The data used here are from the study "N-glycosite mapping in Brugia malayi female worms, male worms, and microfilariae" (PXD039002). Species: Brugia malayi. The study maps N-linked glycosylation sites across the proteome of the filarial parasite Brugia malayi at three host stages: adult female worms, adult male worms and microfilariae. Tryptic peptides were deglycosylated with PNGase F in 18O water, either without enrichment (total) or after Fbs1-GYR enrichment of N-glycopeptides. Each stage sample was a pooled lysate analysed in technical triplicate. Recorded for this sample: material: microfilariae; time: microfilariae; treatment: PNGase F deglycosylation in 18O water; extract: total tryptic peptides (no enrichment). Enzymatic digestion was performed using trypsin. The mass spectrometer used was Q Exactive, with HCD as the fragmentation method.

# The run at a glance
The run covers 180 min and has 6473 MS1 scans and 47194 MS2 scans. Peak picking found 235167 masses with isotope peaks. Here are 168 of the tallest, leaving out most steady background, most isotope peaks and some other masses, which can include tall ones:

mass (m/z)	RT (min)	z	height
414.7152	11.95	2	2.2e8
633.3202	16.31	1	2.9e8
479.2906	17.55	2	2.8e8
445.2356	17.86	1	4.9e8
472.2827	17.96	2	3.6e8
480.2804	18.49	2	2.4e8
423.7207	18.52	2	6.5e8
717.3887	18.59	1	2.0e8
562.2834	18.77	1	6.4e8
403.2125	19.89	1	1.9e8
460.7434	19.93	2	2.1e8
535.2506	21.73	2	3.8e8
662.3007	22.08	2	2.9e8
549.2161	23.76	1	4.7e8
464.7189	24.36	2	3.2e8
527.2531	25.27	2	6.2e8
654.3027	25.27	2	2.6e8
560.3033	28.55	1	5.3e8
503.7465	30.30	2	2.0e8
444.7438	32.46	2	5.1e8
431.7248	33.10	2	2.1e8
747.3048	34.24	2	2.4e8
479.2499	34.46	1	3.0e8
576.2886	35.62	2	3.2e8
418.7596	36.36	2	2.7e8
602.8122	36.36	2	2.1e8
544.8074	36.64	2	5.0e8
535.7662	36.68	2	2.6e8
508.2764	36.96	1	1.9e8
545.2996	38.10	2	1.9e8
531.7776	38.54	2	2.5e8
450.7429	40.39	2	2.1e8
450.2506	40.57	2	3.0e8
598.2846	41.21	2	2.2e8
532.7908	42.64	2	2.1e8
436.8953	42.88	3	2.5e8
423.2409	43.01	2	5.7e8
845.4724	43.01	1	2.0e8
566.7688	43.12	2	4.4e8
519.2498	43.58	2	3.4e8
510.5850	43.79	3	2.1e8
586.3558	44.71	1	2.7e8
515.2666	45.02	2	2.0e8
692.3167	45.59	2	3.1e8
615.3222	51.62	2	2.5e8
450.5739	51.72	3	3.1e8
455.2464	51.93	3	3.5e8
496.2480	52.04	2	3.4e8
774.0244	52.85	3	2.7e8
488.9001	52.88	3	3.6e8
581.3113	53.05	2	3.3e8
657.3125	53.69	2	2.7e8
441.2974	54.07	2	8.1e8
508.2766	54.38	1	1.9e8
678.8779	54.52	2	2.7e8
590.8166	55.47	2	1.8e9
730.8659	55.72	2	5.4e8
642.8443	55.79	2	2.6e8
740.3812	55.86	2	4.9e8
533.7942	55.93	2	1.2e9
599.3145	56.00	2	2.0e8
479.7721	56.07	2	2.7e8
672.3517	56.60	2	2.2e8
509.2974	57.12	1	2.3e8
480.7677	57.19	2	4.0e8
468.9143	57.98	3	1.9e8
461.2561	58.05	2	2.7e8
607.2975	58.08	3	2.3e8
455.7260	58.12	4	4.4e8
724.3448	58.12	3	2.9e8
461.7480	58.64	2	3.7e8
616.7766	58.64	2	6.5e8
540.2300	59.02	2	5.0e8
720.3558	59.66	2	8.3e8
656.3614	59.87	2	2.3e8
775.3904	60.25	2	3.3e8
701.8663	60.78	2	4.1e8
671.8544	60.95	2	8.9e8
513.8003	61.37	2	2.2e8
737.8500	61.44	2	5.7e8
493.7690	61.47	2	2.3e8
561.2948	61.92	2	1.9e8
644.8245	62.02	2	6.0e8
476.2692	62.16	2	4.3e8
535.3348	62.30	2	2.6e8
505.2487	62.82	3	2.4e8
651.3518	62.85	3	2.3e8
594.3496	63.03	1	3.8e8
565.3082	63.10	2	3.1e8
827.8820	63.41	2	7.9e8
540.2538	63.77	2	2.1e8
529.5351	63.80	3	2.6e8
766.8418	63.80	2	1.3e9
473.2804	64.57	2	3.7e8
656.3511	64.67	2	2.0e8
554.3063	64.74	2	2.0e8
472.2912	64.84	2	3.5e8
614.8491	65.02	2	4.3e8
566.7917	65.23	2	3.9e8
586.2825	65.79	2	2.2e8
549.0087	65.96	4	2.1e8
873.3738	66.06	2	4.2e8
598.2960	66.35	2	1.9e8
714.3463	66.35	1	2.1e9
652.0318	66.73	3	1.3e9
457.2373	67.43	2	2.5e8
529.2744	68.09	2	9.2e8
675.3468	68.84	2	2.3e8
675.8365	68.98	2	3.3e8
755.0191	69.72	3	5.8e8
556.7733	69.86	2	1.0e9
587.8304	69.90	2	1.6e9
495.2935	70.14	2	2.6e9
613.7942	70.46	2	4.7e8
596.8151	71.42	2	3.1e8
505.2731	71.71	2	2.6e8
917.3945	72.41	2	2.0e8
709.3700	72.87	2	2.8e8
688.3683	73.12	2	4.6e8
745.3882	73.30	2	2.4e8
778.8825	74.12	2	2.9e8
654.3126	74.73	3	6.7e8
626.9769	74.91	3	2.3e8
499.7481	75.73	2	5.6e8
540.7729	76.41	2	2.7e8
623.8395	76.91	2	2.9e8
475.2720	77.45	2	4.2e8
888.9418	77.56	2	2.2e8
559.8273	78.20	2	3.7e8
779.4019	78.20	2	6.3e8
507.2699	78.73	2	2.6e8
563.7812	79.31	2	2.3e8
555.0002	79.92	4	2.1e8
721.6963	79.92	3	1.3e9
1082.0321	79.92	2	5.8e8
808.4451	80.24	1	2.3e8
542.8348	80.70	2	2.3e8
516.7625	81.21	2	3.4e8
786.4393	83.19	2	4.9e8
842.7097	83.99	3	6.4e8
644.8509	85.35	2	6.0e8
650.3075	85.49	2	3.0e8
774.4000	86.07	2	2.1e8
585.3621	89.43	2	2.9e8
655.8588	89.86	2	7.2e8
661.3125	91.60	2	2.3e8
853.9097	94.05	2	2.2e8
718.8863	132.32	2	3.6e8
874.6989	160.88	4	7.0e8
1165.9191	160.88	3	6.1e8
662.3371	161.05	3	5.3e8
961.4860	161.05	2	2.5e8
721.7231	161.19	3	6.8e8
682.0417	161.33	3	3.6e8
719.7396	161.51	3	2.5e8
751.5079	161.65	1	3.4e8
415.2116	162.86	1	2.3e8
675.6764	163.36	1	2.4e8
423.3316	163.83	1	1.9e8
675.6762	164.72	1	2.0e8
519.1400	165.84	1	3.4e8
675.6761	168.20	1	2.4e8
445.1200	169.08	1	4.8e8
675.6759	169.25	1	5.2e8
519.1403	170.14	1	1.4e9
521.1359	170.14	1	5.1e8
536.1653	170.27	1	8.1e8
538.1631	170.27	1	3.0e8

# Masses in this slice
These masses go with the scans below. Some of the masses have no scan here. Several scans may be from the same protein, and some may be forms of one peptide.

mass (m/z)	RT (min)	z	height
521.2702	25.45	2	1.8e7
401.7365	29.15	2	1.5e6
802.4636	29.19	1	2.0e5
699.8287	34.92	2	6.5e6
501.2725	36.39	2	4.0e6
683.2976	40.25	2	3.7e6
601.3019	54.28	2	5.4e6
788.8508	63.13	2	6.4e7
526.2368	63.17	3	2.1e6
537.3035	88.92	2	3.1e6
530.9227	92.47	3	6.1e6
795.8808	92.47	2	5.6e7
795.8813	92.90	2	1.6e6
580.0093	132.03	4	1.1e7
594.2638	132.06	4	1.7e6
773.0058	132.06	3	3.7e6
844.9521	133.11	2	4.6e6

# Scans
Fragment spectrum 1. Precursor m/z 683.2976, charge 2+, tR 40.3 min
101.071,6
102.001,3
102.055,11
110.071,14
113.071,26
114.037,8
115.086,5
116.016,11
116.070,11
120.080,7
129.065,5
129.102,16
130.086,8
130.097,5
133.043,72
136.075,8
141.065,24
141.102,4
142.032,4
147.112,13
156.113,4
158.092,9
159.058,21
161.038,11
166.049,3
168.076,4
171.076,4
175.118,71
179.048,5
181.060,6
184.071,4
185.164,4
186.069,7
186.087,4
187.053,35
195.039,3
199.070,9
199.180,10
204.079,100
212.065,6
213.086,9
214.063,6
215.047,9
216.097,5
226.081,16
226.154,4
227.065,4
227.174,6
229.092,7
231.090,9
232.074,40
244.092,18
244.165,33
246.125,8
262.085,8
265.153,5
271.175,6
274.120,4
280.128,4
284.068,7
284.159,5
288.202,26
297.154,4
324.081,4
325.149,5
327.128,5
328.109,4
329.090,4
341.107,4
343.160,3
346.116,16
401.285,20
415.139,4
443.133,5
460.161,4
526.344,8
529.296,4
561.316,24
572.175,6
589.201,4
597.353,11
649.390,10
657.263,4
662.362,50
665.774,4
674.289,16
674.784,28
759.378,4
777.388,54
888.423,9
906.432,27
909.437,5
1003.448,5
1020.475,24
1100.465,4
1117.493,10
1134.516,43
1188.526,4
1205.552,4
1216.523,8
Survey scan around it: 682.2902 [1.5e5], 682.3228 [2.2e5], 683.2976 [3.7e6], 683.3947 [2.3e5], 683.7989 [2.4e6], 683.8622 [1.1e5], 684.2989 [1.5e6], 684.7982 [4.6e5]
Interpretation: C(cam)ANNEDTC(cam)LIR
Confidence: high, 99%
Matched peaks:
204.079 → a2
133.043 → a1
175.118 → y1
777.388 → y6
662.362 → y5
1134.516 → y9
232.074 → b2
674.784 → precursor-NH3++
906.432 → y7
288.202 → y2
561.316 → y4
1020.475 → y8
401.285 → y3
244.092 → NE internal
226.081 → NE-H2O internal
346.116 → b3
674.289 → precursor-H2O++
102.055 → imm(E)
1117.493 → y9-NH3
199.180 → LI-CO internal
158.092 → y1-NH3
888.423 → y7-H2O
246.125 → C(cam)L-CO internal
262.085 → TC(cam) internal
229.092 → NN internal
271.175 → y2-NH3
227.174 → LI internal
572.175 → b5-NH3
214.063 → b2-H2O
443.133 → b4-NH3
216.097 → NE-CO internal
1003.448 → y8-NH3
460.161 → b4
589.201 → b5
1188.526 → y10-NH3
329.090 → b3-NH3
759.378 → y6-H2O
186.087 → AN internal
328.109 → b3-H2O
274.120 → C(cam)L internal
1205.552 → y10

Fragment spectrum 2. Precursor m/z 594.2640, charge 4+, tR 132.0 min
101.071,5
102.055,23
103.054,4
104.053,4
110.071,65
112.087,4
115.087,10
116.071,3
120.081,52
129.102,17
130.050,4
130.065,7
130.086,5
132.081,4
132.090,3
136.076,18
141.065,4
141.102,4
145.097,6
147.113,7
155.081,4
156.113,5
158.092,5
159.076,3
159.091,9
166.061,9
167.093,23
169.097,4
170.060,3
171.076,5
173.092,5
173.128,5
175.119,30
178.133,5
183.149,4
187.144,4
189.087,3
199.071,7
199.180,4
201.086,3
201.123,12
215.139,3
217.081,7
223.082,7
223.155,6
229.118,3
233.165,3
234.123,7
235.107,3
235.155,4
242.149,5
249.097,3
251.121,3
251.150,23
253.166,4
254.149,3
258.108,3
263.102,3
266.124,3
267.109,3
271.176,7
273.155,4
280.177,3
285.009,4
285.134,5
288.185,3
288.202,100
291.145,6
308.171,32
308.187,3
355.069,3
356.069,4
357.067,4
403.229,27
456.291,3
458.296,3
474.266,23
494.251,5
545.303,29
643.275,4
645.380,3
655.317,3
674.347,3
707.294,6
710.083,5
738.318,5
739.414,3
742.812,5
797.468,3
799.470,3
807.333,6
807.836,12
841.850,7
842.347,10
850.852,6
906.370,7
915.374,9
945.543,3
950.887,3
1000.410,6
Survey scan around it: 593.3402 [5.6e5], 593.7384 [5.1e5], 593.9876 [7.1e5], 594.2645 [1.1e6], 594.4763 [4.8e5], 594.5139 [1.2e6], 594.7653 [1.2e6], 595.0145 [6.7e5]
Interpretation: LH(cam)WEDFDFHEAESEAADIR
Confidence: low, 55%
Close rivals: (cam)-LHWEDFDFHEAESEAADIR - very low, 20%; something else - very low, 25%
The doubt is over which residue is modified.
Matched peaks (best match):
288.202 → y2
110.071 → imm(H)
120.081 → imm(F)
308.171 → b2
175.119 → y1
545.303 → y5
403.229 → y3
474.266 → y4
102.055 → imm(E)
201.123 → DI-CO internal
842.347 → b13-H2O++ M+1
915.374 → b14++
159.091 → imm(W)
271.176 → y2-NH3
841.850 → b13-H2O++
906.370 → b14-H2O++
199.071 → ES-H2O internal
217.081 → ES internal
707.294 → b10++
850.852 → b13++
807.333 → b12++
1000.410 → b7
158.092 → y1-NH3
173.092 → EA-CO internal
742.812 → b11++
738.318 → b5
285.134 → FH internal
494.251 → b3
112.087 → imm(R-NH3)
273.155 → y5++
249.097 → HE-H2O internal
235.107 → DF-CO internal
258.108 → AAD internal
229.118 → DI internal
201.086 → EA internal
280.177 → a2
189.087 → ES-CO internal
674.347 → y6
950.887 → b15++
267.109 → HE internal
263.102 → DF internal

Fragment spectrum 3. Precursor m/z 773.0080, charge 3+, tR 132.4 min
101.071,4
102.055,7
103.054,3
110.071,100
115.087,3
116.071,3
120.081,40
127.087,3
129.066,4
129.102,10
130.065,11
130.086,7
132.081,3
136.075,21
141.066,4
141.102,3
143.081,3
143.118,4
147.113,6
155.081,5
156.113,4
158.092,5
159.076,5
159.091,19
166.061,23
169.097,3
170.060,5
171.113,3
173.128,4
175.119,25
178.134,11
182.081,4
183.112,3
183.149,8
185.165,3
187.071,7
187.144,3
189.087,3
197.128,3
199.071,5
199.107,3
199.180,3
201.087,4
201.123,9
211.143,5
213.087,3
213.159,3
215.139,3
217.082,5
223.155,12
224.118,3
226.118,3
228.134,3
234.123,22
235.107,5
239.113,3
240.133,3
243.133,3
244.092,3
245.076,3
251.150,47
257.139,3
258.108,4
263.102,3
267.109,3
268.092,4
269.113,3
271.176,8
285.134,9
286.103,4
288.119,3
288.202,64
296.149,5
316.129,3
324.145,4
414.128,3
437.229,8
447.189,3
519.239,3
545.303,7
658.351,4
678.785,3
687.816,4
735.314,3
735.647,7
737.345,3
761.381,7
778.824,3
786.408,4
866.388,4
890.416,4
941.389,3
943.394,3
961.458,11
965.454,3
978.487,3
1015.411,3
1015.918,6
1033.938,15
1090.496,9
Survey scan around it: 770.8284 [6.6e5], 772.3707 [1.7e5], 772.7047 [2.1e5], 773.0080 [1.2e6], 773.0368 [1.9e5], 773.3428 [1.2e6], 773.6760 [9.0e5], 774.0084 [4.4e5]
Interpretation: LHWEDFDFHEAESEAADIR
Confidence: high, 99%
Matched peaks:
110.071 → imm(H)
288.202 → y2
251.150 → b2
120.081 → imm(F)
175.119 → y1
159.091 → imm(W)
1033.938 → y17++
223.155 → a2
961.458 → y9
285.134 → FH internal
1090.496 → y10
271.176 → y2-NH3
437.229 → b3
187.071 → AD internal
761.381 → y7
545.303 → y5
102.055 → imm(E)
735.647 → y18+++ M+1
1015.918 → b17++ M+1
159.076 → AD-CO internal
158.092 → y1-NH3
217.082 → ES internal
296.149 → HW-CO internal
235.107 → DF-CO internal
199.071 → ES-H2O internal
687.816 → y12++
324.145 → HW internal
258.108 → AAD internal
890.416 → y8
201.087 → EA internal
943.394 → b7
288.119 → AES internal
267.109 → HE internal
316.129 → WE internal
263.102 → DF internal
1015.411 → b17++
778.824 → b12++
189.087 → ES-CO internal
735.314 → y18+++
115.087 → AA-CO internal
257.139 → FH-CO internal
143.081 → AA internal
239.113 → HE-CO internal
678.785 → b10++
245.076 → ED internal

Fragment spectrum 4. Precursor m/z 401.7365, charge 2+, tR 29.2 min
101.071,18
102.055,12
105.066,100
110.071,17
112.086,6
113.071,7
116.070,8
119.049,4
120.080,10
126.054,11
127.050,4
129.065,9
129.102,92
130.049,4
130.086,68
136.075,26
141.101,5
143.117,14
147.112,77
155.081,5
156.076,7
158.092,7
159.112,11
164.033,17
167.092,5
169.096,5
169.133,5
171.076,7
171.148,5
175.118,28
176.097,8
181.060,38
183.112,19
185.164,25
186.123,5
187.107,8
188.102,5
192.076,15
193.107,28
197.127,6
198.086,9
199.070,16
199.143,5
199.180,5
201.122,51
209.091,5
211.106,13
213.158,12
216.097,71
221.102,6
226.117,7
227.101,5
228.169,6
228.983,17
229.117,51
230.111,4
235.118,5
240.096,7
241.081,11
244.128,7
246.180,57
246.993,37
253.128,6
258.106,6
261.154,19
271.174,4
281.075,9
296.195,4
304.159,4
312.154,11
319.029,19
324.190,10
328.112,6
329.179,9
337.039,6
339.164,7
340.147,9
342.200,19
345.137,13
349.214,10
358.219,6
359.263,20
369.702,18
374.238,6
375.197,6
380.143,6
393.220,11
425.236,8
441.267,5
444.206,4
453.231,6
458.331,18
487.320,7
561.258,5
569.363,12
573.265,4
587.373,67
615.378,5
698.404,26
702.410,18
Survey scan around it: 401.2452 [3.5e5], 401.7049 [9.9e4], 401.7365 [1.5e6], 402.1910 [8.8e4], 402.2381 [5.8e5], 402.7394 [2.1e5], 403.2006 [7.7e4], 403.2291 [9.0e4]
Interpretation: SQEVIVK
Confidence: high, 99%
Matched peaks:
129.102 → y1-H2O
147.112 → y1
216.097 → b2
130.086 → y1-NH3
587.373 → y5
246.180 → y2
698.404 → y6-NH3
359.263 → y3
342.200 → EVI internal
101.071 → imm(Q)
458.331 → y4
199.070 → b2-NH3
345.137 → b3
102.055 → imm(E)
569.363 → y5-H2O
393.220 → precursor-NH3++
349.214 → y6-H2O++
324.190 → EVI-H2O internal
198.086 → b2-H2O
228.169 → y2-H2O
328.112 → b3-NH3
358.219 → y6++
441.267 → EVIV internal
188.102 → a2
444.206 → b4

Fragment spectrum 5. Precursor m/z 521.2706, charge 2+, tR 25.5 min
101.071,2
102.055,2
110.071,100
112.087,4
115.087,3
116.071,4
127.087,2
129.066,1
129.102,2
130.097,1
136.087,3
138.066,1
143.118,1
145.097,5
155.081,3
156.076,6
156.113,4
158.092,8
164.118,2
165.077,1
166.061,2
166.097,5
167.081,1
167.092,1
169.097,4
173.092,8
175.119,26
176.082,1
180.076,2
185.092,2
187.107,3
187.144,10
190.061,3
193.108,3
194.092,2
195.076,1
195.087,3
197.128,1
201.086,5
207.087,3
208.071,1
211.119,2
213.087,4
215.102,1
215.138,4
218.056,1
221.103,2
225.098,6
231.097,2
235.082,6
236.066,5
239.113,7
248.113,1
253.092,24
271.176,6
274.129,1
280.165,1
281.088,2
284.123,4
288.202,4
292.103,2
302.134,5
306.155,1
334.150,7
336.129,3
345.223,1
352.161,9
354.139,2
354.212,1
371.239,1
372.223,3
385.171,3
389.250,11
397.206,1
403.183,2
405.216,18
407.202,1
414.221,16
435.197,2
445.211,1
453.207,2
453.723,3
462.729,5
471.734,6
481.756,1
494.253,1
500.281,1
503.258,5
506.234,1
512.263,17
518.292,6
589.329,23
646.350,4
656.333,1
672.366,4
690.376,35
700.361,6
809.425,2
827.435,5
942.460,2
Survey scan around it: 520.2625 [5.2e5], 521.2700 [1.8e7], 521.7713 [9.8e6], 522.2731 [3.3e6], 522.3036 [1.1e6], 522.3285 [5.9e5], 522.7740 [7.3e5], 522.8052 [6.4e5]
Interpretation: VDHTAETIR
Confidence: high, 99%
Matched peaks:
110.071 → imm(H)
690.376 → y6
175.119 → y1
253.092 → DH internal
589.329 → y5
405.216 → y7-H2O++
512.263 → precursor-H2O++
414.221 → y7++
389.250 → y3
187.144 → TI-CO internal
352.161 → b3
173.092 → TA internal
158.092 → y1-NH3
334.150 → b3-H2O
239.113 → HT internal
225.098 → DH-CO internal
518.292 → y4
471.734 → y8++
271.176 → y2-NH3
462.729 → y8-H2O++
302.134 → TAE internal
827.435 → y7
145.097 → TA-CO internal
201.086 → AE internal
672.366 → y6-H2O
213.087 → ET-H2O internal
284.123 → TAE-H2O internal
112.087 → imm(R-NH3)
215.138 → TI internal
288.202 → y2
336.129 → DHT-H2O internal
155.081 → TA-H2O internal
187.107 → a2
372.223 → y3-NH3
231.097 → ET internal
354.139 → DHT internal
435.197 → b4-H2O
102.055 → imm(E)
453.207 → b4
211.119 → HT-CO internal
942.460 → y8
403.183 → TAET internal
221.103 → HT-H2O internal
809.425 → y7-H2O
215.102 → b2
500.281 → y4-H2O
197.128 → TI-H2O internal
506.234 → b5-H2O
371.239 → y3-H2O

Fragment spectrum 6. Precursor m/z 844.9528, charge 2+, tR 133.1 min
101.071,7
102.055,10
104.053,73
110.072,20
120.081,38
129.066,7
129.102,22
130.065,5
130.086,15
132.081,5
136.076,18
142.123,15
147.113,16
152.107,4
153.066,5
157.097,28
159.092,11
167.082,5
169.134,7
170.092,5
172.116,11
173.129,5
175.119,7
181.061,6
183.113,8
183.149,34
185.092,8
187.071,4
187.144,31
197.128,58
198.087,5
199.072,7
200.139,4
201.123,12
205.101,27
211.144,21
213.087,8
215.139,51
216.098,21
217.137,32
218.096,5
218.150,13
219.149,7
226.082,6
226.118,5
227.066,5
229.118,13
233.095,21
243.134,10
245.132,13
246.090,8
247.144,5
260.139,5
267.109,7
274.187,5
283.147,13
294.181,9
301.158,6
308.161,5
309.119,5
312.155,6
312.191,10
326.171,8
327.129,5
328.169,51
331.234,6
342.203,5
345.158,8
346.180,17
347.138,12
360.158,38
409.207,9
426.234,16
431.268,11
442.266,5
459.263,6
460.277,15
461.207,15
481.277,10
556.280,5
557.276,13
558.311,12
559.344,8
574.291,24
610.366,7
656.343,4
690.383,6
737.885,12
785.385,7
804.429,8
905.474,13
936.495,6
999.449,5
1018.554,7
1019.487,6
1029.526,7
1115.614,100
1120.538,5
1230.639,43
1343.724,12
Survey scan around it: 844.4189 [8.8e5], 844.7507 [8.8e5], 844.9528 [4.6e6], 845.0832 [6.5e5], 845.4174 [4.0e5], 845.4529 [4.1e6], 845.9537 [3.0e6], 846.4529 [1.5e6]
Interpretation: ITMLDPLTNMVELAK
Confidence: high, 99%
Matched peaks:
1115.614 → y10
104.053 → imm(M)
197.128 → b2-H2O
328.169 → b3-H2O
215.139 → b2
1230.639 → y11
360.158 → MLD internal
183.149 → PL-CO internal
217.137 → ML-CO internal
187.144 → a2
205.101 → TM-CO internal
574.291 → b5
129.102 → y1-H2O
211.144 → PL internal
233.095 → TM internal
216.098 → TN internal
346.180 → b3
147.113 → y1
426.234 → PLTN internal
461.207 → TMLD internal
130.086 → y1-NH3
460.277 → y4
218.150 → y2
557.276 → PLTNM internal
245.132 → ML internal
229.118 → LD internal
905.474 → y8
1343.724 → y12
737.885 → y13++
558.311 → y10++
201.123 → y2-NH3
347.138 → TNM internal
431.268 → a4
243.134 → EL internal
312.191 → PLT internal
102.055 → imm(E)
294.181 → PLT-H2O internal
246.090 → NM internal
185.092 → DP-CO internal
559.344 → y5
804.429 → y7
326.171 → LDP internal
213.087 → DP internal
345.158 → NMV internal
1018.554 → y9
459.263 → b4
331.234 → y3
690.383 → y6
556.280 → b5-H2O
442.266 → y4-H2O
342.203 → VEL internal
218.096 → NM-CO internal
198.087 → TN-H2O internal
200.139 → y2-H2O
656.343 → PLTNMV internal

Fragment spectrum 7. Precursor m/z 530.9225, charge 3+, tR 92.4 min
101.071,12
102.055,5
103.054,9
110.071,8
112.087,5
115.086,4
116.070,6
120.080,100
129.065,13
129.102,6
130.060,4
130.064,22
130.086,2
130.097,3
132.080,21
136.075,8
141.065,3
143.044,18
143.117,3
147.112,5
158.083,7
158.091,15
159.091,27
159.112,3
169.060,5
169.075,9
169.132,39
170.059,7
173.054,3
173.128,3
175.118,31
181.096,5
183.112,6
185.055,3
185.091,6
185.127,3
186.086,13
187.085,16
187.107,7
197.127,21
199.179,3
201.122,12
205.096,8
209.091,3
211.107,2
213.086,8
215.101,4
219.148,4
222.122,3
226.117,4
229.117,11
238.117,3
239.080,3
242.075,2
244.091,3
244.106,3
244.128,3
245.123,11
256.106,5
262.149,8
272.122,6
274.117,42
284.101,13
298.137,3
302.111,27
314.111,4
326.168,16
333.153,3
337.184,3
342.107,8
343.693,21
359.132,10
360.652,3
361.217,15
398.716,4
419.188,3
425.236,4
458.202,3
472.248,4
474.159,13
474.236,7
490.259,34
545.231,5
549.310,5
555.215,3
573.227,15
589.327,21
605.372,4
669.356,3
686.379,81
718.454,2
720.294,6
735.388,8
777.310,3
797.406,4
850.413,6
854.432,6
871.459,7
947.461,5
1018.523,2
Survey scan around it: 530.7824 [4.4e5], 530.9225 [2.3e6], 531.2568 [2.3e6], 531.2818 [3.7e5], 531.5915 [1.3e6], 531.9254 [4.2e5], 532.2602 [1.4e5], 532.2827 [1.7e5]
Interpretation: DWGDVFGQPVEVSR
Confidence: high, 99%
Matched peaks:
120.080 → imm(F)
686.379 → y6
274.117 → a2
169.132 → PV-CO internal
490.259 → y4
175.118 → y1
302.111 → b2
159.091 → imm(W)
197.127 → PV internal
589.327 → y5
343.693 → y6++
326.168 → PVE internal
361.217 → y3
573.227 → b5
158.091 → y1-NH3
284.101 → b2-H2O
474.159 → b4
186.086 → GQ internal
201.122 → VE-CO internal
101.071 → imm(Q)
245.123 → y2-NH3
229.117 → VE internal
359.132 → b3
262.149 → y2
205.096 → FG internal
871.459 → y8
187.107 → VS internal
272.122 → GDV internal
854.432 → y8-NH3
720.294 → b6
545.231 → a5
112.087 → imm(R-NH3)
102.055 → imm(E)
425.236 → PVEV internal
215.101 → DV internal
226.117 → QP internal
472.248 → y4-H2O
797.406 → y7-NH3
398.716 → y7-H2O++
419.188 → GDVF internal
333.153 → FGQ internal
159.112 → VS-CO internal
173.054 → GD internal
458.202 → WGDV internal
669.356 → y6-NH3
555.215 → b5-H2O
777.310 → b7
244.106 → WG internal
1018.523 → y9
211.107 → VE-H2O internal

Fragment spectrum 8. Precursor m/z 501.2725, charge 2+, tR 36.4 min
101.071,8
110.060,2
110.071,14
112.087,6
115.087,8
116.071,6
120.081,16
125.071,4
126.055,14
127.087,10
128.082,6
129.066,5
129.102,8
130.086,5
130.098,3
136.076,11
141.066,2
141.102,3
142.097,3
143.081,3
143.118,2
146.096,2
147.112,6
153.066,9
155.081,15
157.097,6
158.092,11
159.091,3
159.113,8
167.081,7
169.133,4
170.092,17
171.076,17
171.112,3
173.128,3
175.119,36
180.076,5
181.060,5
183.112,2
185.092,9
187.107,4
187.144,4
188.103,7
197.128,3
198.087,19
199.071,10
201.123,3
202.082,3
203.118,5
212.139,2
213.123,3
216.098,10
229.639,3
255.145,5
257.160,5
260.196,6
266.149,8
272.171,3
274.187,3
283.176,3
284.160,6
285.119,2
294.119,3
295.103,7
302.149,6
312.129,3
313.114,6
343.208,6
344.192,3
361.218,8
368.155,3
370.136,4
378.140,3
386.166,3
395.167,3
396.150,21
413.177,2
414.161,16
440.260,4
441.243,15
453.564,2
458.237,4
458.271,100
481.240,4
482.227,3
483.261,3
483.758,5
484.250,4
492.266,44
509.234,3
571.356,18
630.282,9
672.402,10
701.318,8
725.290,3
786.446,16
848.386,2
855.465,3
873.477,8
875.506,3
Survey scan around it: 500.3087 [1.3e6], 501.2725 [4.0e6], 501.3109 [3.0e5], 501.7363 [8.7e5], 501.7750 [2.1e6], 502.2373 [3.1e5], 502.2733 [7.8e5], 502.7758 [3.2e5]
Interpretation: QSNTLPSVR
Confidence: high, 99%
Matched peaks:
458.271 → y4
492.266 → precursor-H2O++
175.119 → y1
198.087 → b2-H2O
571.356 → y5
414.161 → b4-NH3
786.446 → y7
441.243 → y4-NH3
158.092 → y1-NH3
672.402 → y6
216.098 → b2
199.071 → b2-NH3
185.092 → PS internal
361.218 → y3
266.149 → PSV-H2O internal
159.113 → SV-CO internal
873.477 → y8
101.071 → a1
167.081 → PS-H2O internal
188.103 → a2
343.208 → y3-H2O
302.149 → a3
157.097 → PS-CO internal
313.114 → b3-NH3
112.087 → imm(R-NH3)
284.160 → PSV internal
257.160 → y2-NH3
440.260 → y4-H2O
187.107 → SV internal
274.187 → y2
202.082 → SN internal
344.192 → y3-NH3
855.465 → y8-H2O
229.639 → y4++
312.129 → b3-H2O
413.177 → b4-H2O

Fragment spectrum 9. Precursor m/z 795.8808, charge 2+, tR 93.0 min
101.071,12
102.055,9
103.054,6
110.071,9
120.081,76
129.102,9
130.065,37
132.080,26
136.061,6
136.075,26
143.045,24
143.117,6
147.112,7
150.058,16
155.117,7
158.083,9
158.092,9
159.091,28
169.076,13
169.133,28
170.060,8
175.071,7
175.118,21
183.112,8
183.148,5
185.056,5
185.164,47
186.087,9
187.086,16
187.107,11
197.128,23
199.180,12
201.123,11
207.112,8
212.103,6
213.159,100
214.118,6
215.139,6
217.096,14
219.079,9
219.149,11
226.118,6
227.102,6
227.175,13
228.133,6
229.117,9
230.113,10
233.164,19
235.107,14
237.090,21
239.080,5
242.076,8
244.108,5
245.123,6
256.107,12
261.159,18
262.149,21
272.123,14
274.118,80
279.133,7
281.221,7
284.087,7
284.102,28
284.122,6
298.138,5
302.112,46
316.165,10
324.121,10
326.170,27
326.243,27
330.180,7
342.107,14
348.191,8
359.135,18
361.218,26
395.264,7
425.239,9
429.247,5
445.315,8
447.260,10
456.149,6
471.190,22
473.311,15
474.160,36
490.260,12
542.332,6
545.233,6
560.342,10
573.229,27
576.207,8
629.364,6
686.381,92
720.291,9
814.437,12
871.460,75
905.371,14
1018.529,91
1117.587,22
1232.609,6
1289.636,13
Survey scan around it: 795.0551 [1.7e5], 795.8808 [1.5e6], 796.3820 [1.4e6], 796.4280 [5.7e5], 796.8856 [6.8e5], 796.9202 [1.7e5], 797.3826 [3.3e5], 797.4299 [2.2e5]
The same neutral mass as scan 7, in a different charge state. The peaks in common include that scan's b6, y1, y2, y3, y4, y6, y8 and y9.
Interpretation: DWGDVFGQPVEVSR
Confidence: high, 99%
Matched peaks:
686.381 → y6
1018.529 → y9
274.118 → a2
120.081 → imm(F)
871.460 → y8
302.112 → b2
474.160 → b4
159.091 → imm(W)
169.133 → PV-CO internal
284.102 → b2-H2O
573.229 → b5
326.170 → PVE internal
361.218 → y3
197.128 → PV internal
1117.587 → y10
175.118 → y1
262.149 → y2
359.135 → b3
905.371 → b8
272.123 → GDV internal
1289.636 → y12
101.071 → imm(Q)
814.437 → y7
490.260 → y4
201.123 → VE-CO internal
187.107 → VS internal
720.291 → b6
102.055 → imm(E)
158.092 → y1-NH3
425.239 → PVEV internal
186.087 → GQ internal
229.117 → VE internal
245.123 → y2-NH3
456.149 → b4-H2O
226.118 → QP internal
545.233 → a5
1232.609 → y11
244.108 → WG internal

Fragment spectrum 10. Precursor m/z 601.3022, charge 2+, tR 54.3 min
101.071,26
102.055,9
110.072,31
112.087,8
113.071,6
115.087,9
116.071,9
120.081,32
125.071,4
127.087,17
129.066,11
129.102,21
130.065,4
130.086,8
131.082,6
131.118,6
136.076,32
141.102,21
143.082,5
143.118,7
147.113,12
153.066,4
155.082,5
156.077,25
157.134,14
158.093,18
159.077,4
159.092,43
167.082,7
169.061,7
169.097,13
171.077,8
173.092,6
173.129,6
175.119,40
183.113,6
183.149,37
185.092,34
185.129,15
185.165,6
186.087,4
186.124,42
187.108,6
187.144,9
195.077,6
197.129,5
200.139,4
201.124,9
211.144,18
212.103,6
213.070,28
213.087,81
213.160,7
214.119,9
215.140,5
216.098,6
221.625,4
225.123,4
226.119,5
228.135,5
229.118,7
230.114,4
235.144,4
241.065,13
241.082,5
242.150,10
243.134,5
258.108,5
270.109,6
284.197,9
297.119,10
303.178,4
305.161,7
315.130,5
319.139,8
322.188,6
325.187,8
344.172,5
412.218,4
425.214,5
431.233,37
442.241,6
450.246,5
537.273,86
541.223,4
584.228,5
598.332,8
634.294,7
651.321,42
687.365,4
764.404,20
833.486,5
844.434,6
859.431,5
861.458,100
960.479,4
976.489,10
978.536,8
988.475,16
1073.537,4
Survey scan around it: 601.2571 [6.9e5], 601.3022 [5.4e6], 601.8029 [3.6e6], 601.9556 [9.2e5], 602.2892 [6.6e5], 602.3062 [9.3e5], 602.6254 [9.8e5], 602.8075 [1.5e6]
Interpretation: GAPDPLNSQFR
Confidence: high, 99%
Matched peaks:
861.458 → y7
537.273 → y4
651.321 → y5
175.119 → y1
431.233 → y7++
120.081 → imm(F)
101.071 → a2
764.404 → y6
158.093 → y1-NH3
129.066 → b2
976.489 → y8
325.187 → PLN internal
112.087 → imm(R-NH3)
634.294 → y5-NH3
305.161 → y2-NH3
844.434 → y7-NH3
322.188 → y2
226.119 → b3
450.246 → y3
1073.537 → y9
412.218 → PLNS internal

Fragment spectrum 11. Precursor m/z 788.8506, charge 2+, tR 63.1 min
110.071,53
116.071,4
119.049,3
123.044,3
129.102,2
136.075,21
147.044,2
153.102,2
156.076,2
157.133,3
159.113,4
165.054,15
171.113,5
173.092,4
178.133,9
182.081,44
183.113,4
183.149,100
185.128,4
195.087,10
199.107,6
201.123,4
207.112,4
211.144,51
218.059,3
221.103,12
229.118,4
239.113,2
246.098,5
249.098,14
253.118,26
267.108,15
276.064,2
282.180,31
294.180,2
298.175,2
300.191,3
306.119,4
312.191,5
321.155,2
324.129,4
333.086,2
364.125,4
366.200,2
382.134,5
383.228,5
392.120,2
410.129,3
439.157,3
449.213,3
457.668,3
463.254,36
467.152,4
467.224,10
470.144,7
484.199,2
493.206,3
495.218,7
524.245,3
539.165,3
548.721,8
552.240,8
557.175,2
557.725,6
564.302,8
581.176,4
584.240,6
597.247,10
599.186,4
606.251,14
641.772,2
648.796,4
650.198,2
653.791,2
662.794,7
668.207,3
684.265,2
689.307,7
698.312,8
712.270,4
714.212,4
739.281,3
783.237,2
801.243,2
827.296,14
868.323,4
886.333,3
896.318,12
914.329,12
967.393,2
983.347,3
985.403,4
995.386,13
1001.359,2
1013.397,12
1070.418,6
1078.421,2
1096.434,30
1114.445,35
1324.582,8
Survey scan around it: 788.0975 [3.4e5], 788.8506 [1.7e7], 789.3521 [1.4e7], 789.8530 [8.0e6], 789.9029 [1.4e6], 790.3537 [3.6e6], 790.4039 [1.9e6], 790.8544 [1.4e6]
Interpretation: LDEHGC(cam)DSVTPIAY
Confidence: high, 99%
Matched peaks:
183.149 → PI-CO internal
110.071 → imm(H)
211.144 → PI internal
182.081 → y1
463.254 → y4
1114.445 → b10
282.180 → PIA internal
1096.434 → b10-H2O
253.118 → y2
136.075 → imm(Y)
267.108 → EH internal
827.296 → b7
249.098 → EH-H2O internal
606.251 → b11++
995.386 → b9-H2O
914.329 → b8
896.318 → b8-H2O
1013.397 → b9
467.224 → a4
195.087 → HG internal
597.247 → b11-H2O++
698.312 → b13++
1324.582 → b12
564.302 → y5
552.240 → b5
548.721 → b10-H2O++
495.218 → b4
470.144 → HGC(cam)D internal
662.794 → b12++
689.307 → b13-H2O++
557.725 → b10++
199.107 → TP internal
312.191 → TPI internal
383.228 → TPIA internal
171.113 → TP-CO internal
382.134 → DEH internal
712.270 → b6
185.128 → IA internal
324.129 → EHG internal
985.403 → a9
306.119 → EHG-H2O internal
201.123 → a2
229.118 → b2
364.125 → DEH-H2O internal
157.133 → IA-CO internal
439.157 → DEHG internal
886.333 → a8
457.668 → b8++
218.059 → GC(cam) internal
524.245 → a5
239.113 → EH-CO internal
294.180 → TPI-H2O internal
653.791 → b12-H2O++
333.086 → GC(cam)D internal
276.064 → C(cam)D internal
298.175 → VTP internal
366.200 → y3

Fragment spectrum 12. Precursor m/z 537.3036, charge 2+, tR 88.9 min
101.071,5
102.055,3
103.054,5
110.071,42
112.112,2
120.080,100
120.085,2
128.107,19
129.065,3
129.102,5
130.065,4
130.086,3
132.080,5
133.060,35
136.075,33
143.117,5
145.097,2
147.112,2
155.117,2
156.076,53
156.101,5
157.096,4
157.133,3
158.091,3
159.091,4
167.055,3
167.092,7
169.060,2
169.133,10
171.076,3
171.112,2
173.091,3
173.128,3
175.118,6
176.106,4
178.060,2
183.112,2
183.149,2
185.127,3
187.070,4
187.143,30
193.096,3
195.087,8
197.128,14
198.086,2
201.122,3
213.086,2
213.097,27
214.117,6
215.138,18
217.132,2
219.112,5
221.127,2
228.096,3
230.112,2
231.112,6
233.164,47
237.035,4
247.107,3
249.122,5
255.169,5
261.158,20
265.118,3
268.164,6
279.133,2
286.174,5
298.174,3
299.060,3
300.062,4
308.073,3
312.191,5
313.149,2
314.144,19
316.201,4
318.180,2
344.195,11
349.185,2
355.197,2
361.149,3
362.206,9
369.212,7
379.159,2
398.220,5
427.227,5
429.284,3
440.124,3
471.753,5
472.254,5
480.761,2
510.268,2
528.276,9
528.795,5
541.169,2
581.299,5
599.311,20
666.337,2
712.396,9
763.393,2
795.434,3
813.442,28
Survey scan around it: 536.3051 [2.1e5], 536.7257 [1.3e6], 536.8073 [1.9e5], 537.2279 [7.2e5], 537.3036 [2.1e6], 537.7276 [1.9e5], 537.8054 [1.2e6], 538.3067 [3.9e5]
Interpretation: LFTLATLTGH
Confidence: high, 99%
Matched peaks:
120.080 → imm(F)
156.076 → y1
233.164 → a2
110.071 → imm(H)
187.143 → TL-CO internal
813.442 → y8
213.097 → y2
599.311 → y6
261.158 → b2
314.144 → y3
215.138 → TL internal
197.128 → TL-H2O internal
344.195 → b3-H2O
528.276 → y5
712.396 → y7
362.206 → b3
195.087 → y2-H2O
231.112 → FT-H2O internal
268.164 → TLA-H2O internal
398.220 → y8-H2O++
249.122 → FT internal
472.254 → y9-H2O++ M+1
427.227 → y4
581.299 → y6-H2O
286.174 → TLA internal
471.753 → y9-H2O++
185.127 → LA internal
157.133 → LA-CO internal
795.434 → y8-H2O
173.091 → AT internal
145.097 → AT-CO internal
510.268 → y5-H2O
480.761 → y9++
221.127 → FT-CO internal

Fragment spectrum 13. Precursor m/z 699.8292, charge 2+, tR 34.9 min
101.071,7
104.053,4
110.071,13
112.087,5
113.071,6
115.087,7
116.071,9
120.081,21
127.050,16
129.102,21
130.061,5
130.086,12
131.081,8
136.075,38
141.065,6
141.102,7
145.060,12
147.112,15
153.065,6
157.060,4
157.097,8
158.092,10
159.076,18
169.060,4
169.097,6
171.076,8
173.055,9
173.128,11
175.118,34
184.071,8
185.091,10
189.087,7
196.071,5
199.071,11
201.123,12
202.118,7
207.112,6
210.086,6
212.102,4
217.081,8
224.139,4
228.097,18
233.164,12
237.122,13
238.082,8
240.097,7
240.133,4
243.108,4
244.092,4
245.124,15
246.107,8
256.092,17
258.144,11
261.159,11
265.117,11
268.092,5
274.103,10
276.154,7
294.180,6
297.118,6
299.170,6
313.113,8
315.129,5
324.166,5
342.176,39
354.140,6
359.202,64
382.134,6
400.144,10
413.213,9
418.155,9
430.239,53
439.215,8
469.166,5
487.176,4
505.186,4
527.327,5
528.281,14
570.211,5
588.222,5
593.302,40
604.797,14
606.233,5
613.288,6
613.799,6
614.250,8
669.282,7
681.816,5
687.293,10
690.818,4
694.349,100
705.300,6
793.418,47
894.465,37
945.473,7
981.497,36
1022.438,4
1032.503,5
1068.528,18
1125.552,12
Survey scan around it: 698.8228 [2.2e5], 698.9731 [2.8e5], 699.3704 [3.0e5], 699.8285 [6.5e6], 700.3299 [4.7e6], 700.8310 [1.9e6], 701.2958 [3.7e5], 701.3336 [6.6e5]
Interpretation: GDTGSSTVTYAPSR
Confidence: high, 99%
Matched peaks:
694.349 → y6
359.202 → y3
430.239 → y4
793.418 → y7
593.302 → y5
342.176 → y3-NH3
136.075 → imm(Y)
894.465 → y8
981.497 → y9
175.118 → y1
159.076 → TG internal
1068.528 → y10
256.092 → b3-H2O
245.124 → y2-NH3
604.797 → y12-H2O++
237.122 → TY-CO internal
1125.552 → y11
145.060 → a2
201.123 → TV internal
173.128 → TV-CO internal
199.071 → DT-H2O internal
265.117 → TY internal
185.091 → PS internal
400.144 → b5-H2O
687.293 → b8-H2O
274.103 → b3
158.092 → y1-NH3
418.155 → b5
173.055 → b2
413.213 → y4-NH3
171.076 → ST-H2O internal
131.081 → TG-CO internal
157.097 → PS-CO internal
246.107 → a3
313.113 → b4-H2O
217.081 → DT internal
141.102 → AP-CO internal
189.087 → ST internal
705.300 → b8
169.097 → AP internal
141.065 → TG-H2O internal
613.799 → y12++
112.087 → imm(R-NH3)
588.222 → b7-H2O
606.233 → b7
487.176 → b6-H2O
690.818 → precursor-H2O++
1022.438 → b11-H2O
505.186 → b6

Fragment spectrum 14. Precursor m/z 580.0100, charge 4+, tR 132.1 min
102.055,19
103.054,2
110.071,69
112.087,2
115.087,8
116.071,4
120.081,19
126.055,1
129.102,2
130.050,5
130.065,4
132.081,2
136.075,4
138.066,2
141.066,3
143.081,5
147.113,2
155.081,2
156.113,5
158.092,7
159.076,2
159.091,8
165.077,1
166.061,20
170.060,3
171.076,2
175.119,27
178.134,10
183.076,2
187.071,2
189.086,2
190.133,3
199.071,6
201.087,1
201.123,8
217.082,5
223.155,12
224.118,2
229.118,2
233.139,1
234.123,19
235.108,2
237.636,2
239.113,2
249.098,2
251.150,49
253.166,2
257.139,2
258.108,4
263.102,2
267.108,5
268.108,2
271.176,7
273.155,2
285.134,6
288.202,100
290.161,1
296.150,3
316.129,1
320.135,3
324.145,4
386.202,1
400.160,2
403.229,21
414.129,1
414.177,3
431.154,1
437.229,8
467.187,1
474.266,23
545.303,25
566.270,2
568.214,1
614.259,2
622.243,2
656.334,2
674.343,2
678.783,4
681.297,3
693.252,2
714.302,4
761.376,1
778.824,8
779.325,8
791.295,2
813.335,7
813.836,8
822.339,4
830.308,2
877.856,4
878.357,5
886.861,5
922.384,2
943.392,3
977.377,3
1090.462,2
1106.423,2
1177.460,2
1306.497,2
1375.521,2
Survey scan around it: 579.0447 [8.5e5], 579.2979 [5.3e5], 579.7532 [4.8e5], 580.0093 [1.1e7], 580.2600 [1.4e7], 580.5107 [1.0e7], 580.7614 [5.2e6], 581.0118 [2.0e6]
Same neutral mass as scan 3, at another charge and at about the same time. Shared peaks include that scan's b3, b7, b10++, b12++, y1, y2, y5 and y7.
Interpretation: LHWEDFDFHEAESEAADIR
Confidence: high, 99%
Matched peaks:
288.202 → y2
110.071 → imm(H)
251.150 → b2
175.119 → y1
545.303 → y5
474.266 → y4
403.229 → y3
120.081 → imm(F)
102.055 → imm(E)
223.155 → a2
437.229 → b3
779.325 → b12++ M+1
159.091 → imm(W)
201.123 → DI-CO internal
115.087 → AA-CO internal
778.824 → b12++
813.836 → b13-H2O++ M+1
158.092 → y1-NH3
271.176 → y2-NH3
813.335 → b13-H2O++
285.134 → FH internal
199.071 → ES-H2O internal
886.861 → b14++
878.357 → b14-H2O++ M+1
267.108 → HE internal
217.082 → ES internal
143.081 → AA internal
822.339 → b13++
678.783 → b10++
324.145 → HW internal
258.108 → AAD internal
714.302 → b11++
877.856 → b14-H2O++
414.177 → FHE internal
681.297 → b5
296.150 → HW-CO internal
943.392 → b7
614.259 → b9++
656.334 → y6-H2O
1090.462 → b8
189.086 → ES-CO internal
674.343 → y6
273.155 → y5++
187.071 → AD internal
183.076 → EA-H2O internal
249.098 → HE-H2O internal
235.108 → DF-CO internal
257.139 → FH-CO internal
566.270 → b4
922.384 → b15++
400.160 → DFH internal
159.076 → AD-CO internal
263.102 → DF internal
229.118 → DI internal
237.636 → y4++
239.113 → HE-CO internal
112.087 → imm(R-NH3)
233.139 → b2-H2O
316.129 → WE internal
431.154 → WED internal
761.376 → y7
201.087 → EA internal
386.202 → y3-NH3
467.187 → HEAE internal
568.214 → HWED internal

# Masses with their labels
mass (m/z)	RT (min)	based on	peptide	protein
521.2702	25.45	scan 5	VDHTAETIR	Bma-lap-2
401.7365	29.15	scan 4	SQEVIVK	DNA sliding clamp PCNA (A0A1P6C7S2)
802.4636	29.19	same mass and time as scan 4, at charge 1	SQEVIVK	DNA sliding clamp PCNA (A0A1P6C7S2)
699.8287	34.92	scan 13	GDTGSSTVTYAPSR	DNA sliding clamp PCNA (A0A1P6C7S2)
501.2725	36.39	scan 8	QSNTLPSVR	Bma-lap-2
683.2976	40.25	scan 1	C(cam)ANNEDTC(cam)LIR	DNA sliding clamp PCNA (A0A1P6C7S2)
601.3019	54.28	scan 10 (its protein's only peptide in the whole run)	GAPDPLNSQFR	bma-mtr-4 (rests on one peptide)
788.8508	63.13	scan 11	LDEHGC(cam)DSVTPIAY	Bma-lap-2
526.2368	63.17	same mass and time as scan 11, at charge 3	LDEHGC(cam)DSVTPIAY	Bma-lap-2
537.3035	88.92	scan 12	LFTLATLTGH	Bma-lap-2
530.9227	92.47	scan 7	DWGDVFGQPVEVSR	Bma-lap-2
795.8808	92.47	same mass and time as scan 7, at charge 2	DWGDVFGQPVEVSR	Bma-lap-2
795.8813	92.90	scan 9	DWGDVFGQPVEVSR	Bma-lap-2
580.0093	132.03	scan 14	LHWEDFDFHEAESEAADIR	Bma-lap-2
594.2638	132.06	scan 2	LH(cam)WEDFDFHEAESEAADIR (uncertain)	Bma-lap-2, if the peptide is right
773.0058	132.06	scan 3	LHWEDFDFHEAESEAADIR	Bma-lap-2
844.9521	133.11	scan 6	ITMLDPLTNMVELAK	Bma-lap-2

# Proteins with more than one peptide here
- Scans 1, 4 and 13: 3 peptides of DNA sliding clamp PCNA (Bm13877, A0A1P6C7S2). These scans cover residues 81-91, 111-117 and 173-186 of its 264 residues.
- Scans 3, 5, 6, 7, 8, 9, 11, 12 and 14: 7 peptides of Cytosol aminopeptidase domain-containing protein (Bma-lap-2, A0A4E9FSX9). These scans cover residues 341-355, 362-371, 390-440 and 458-471 of its 510 residues. Scan 2 may belong here too.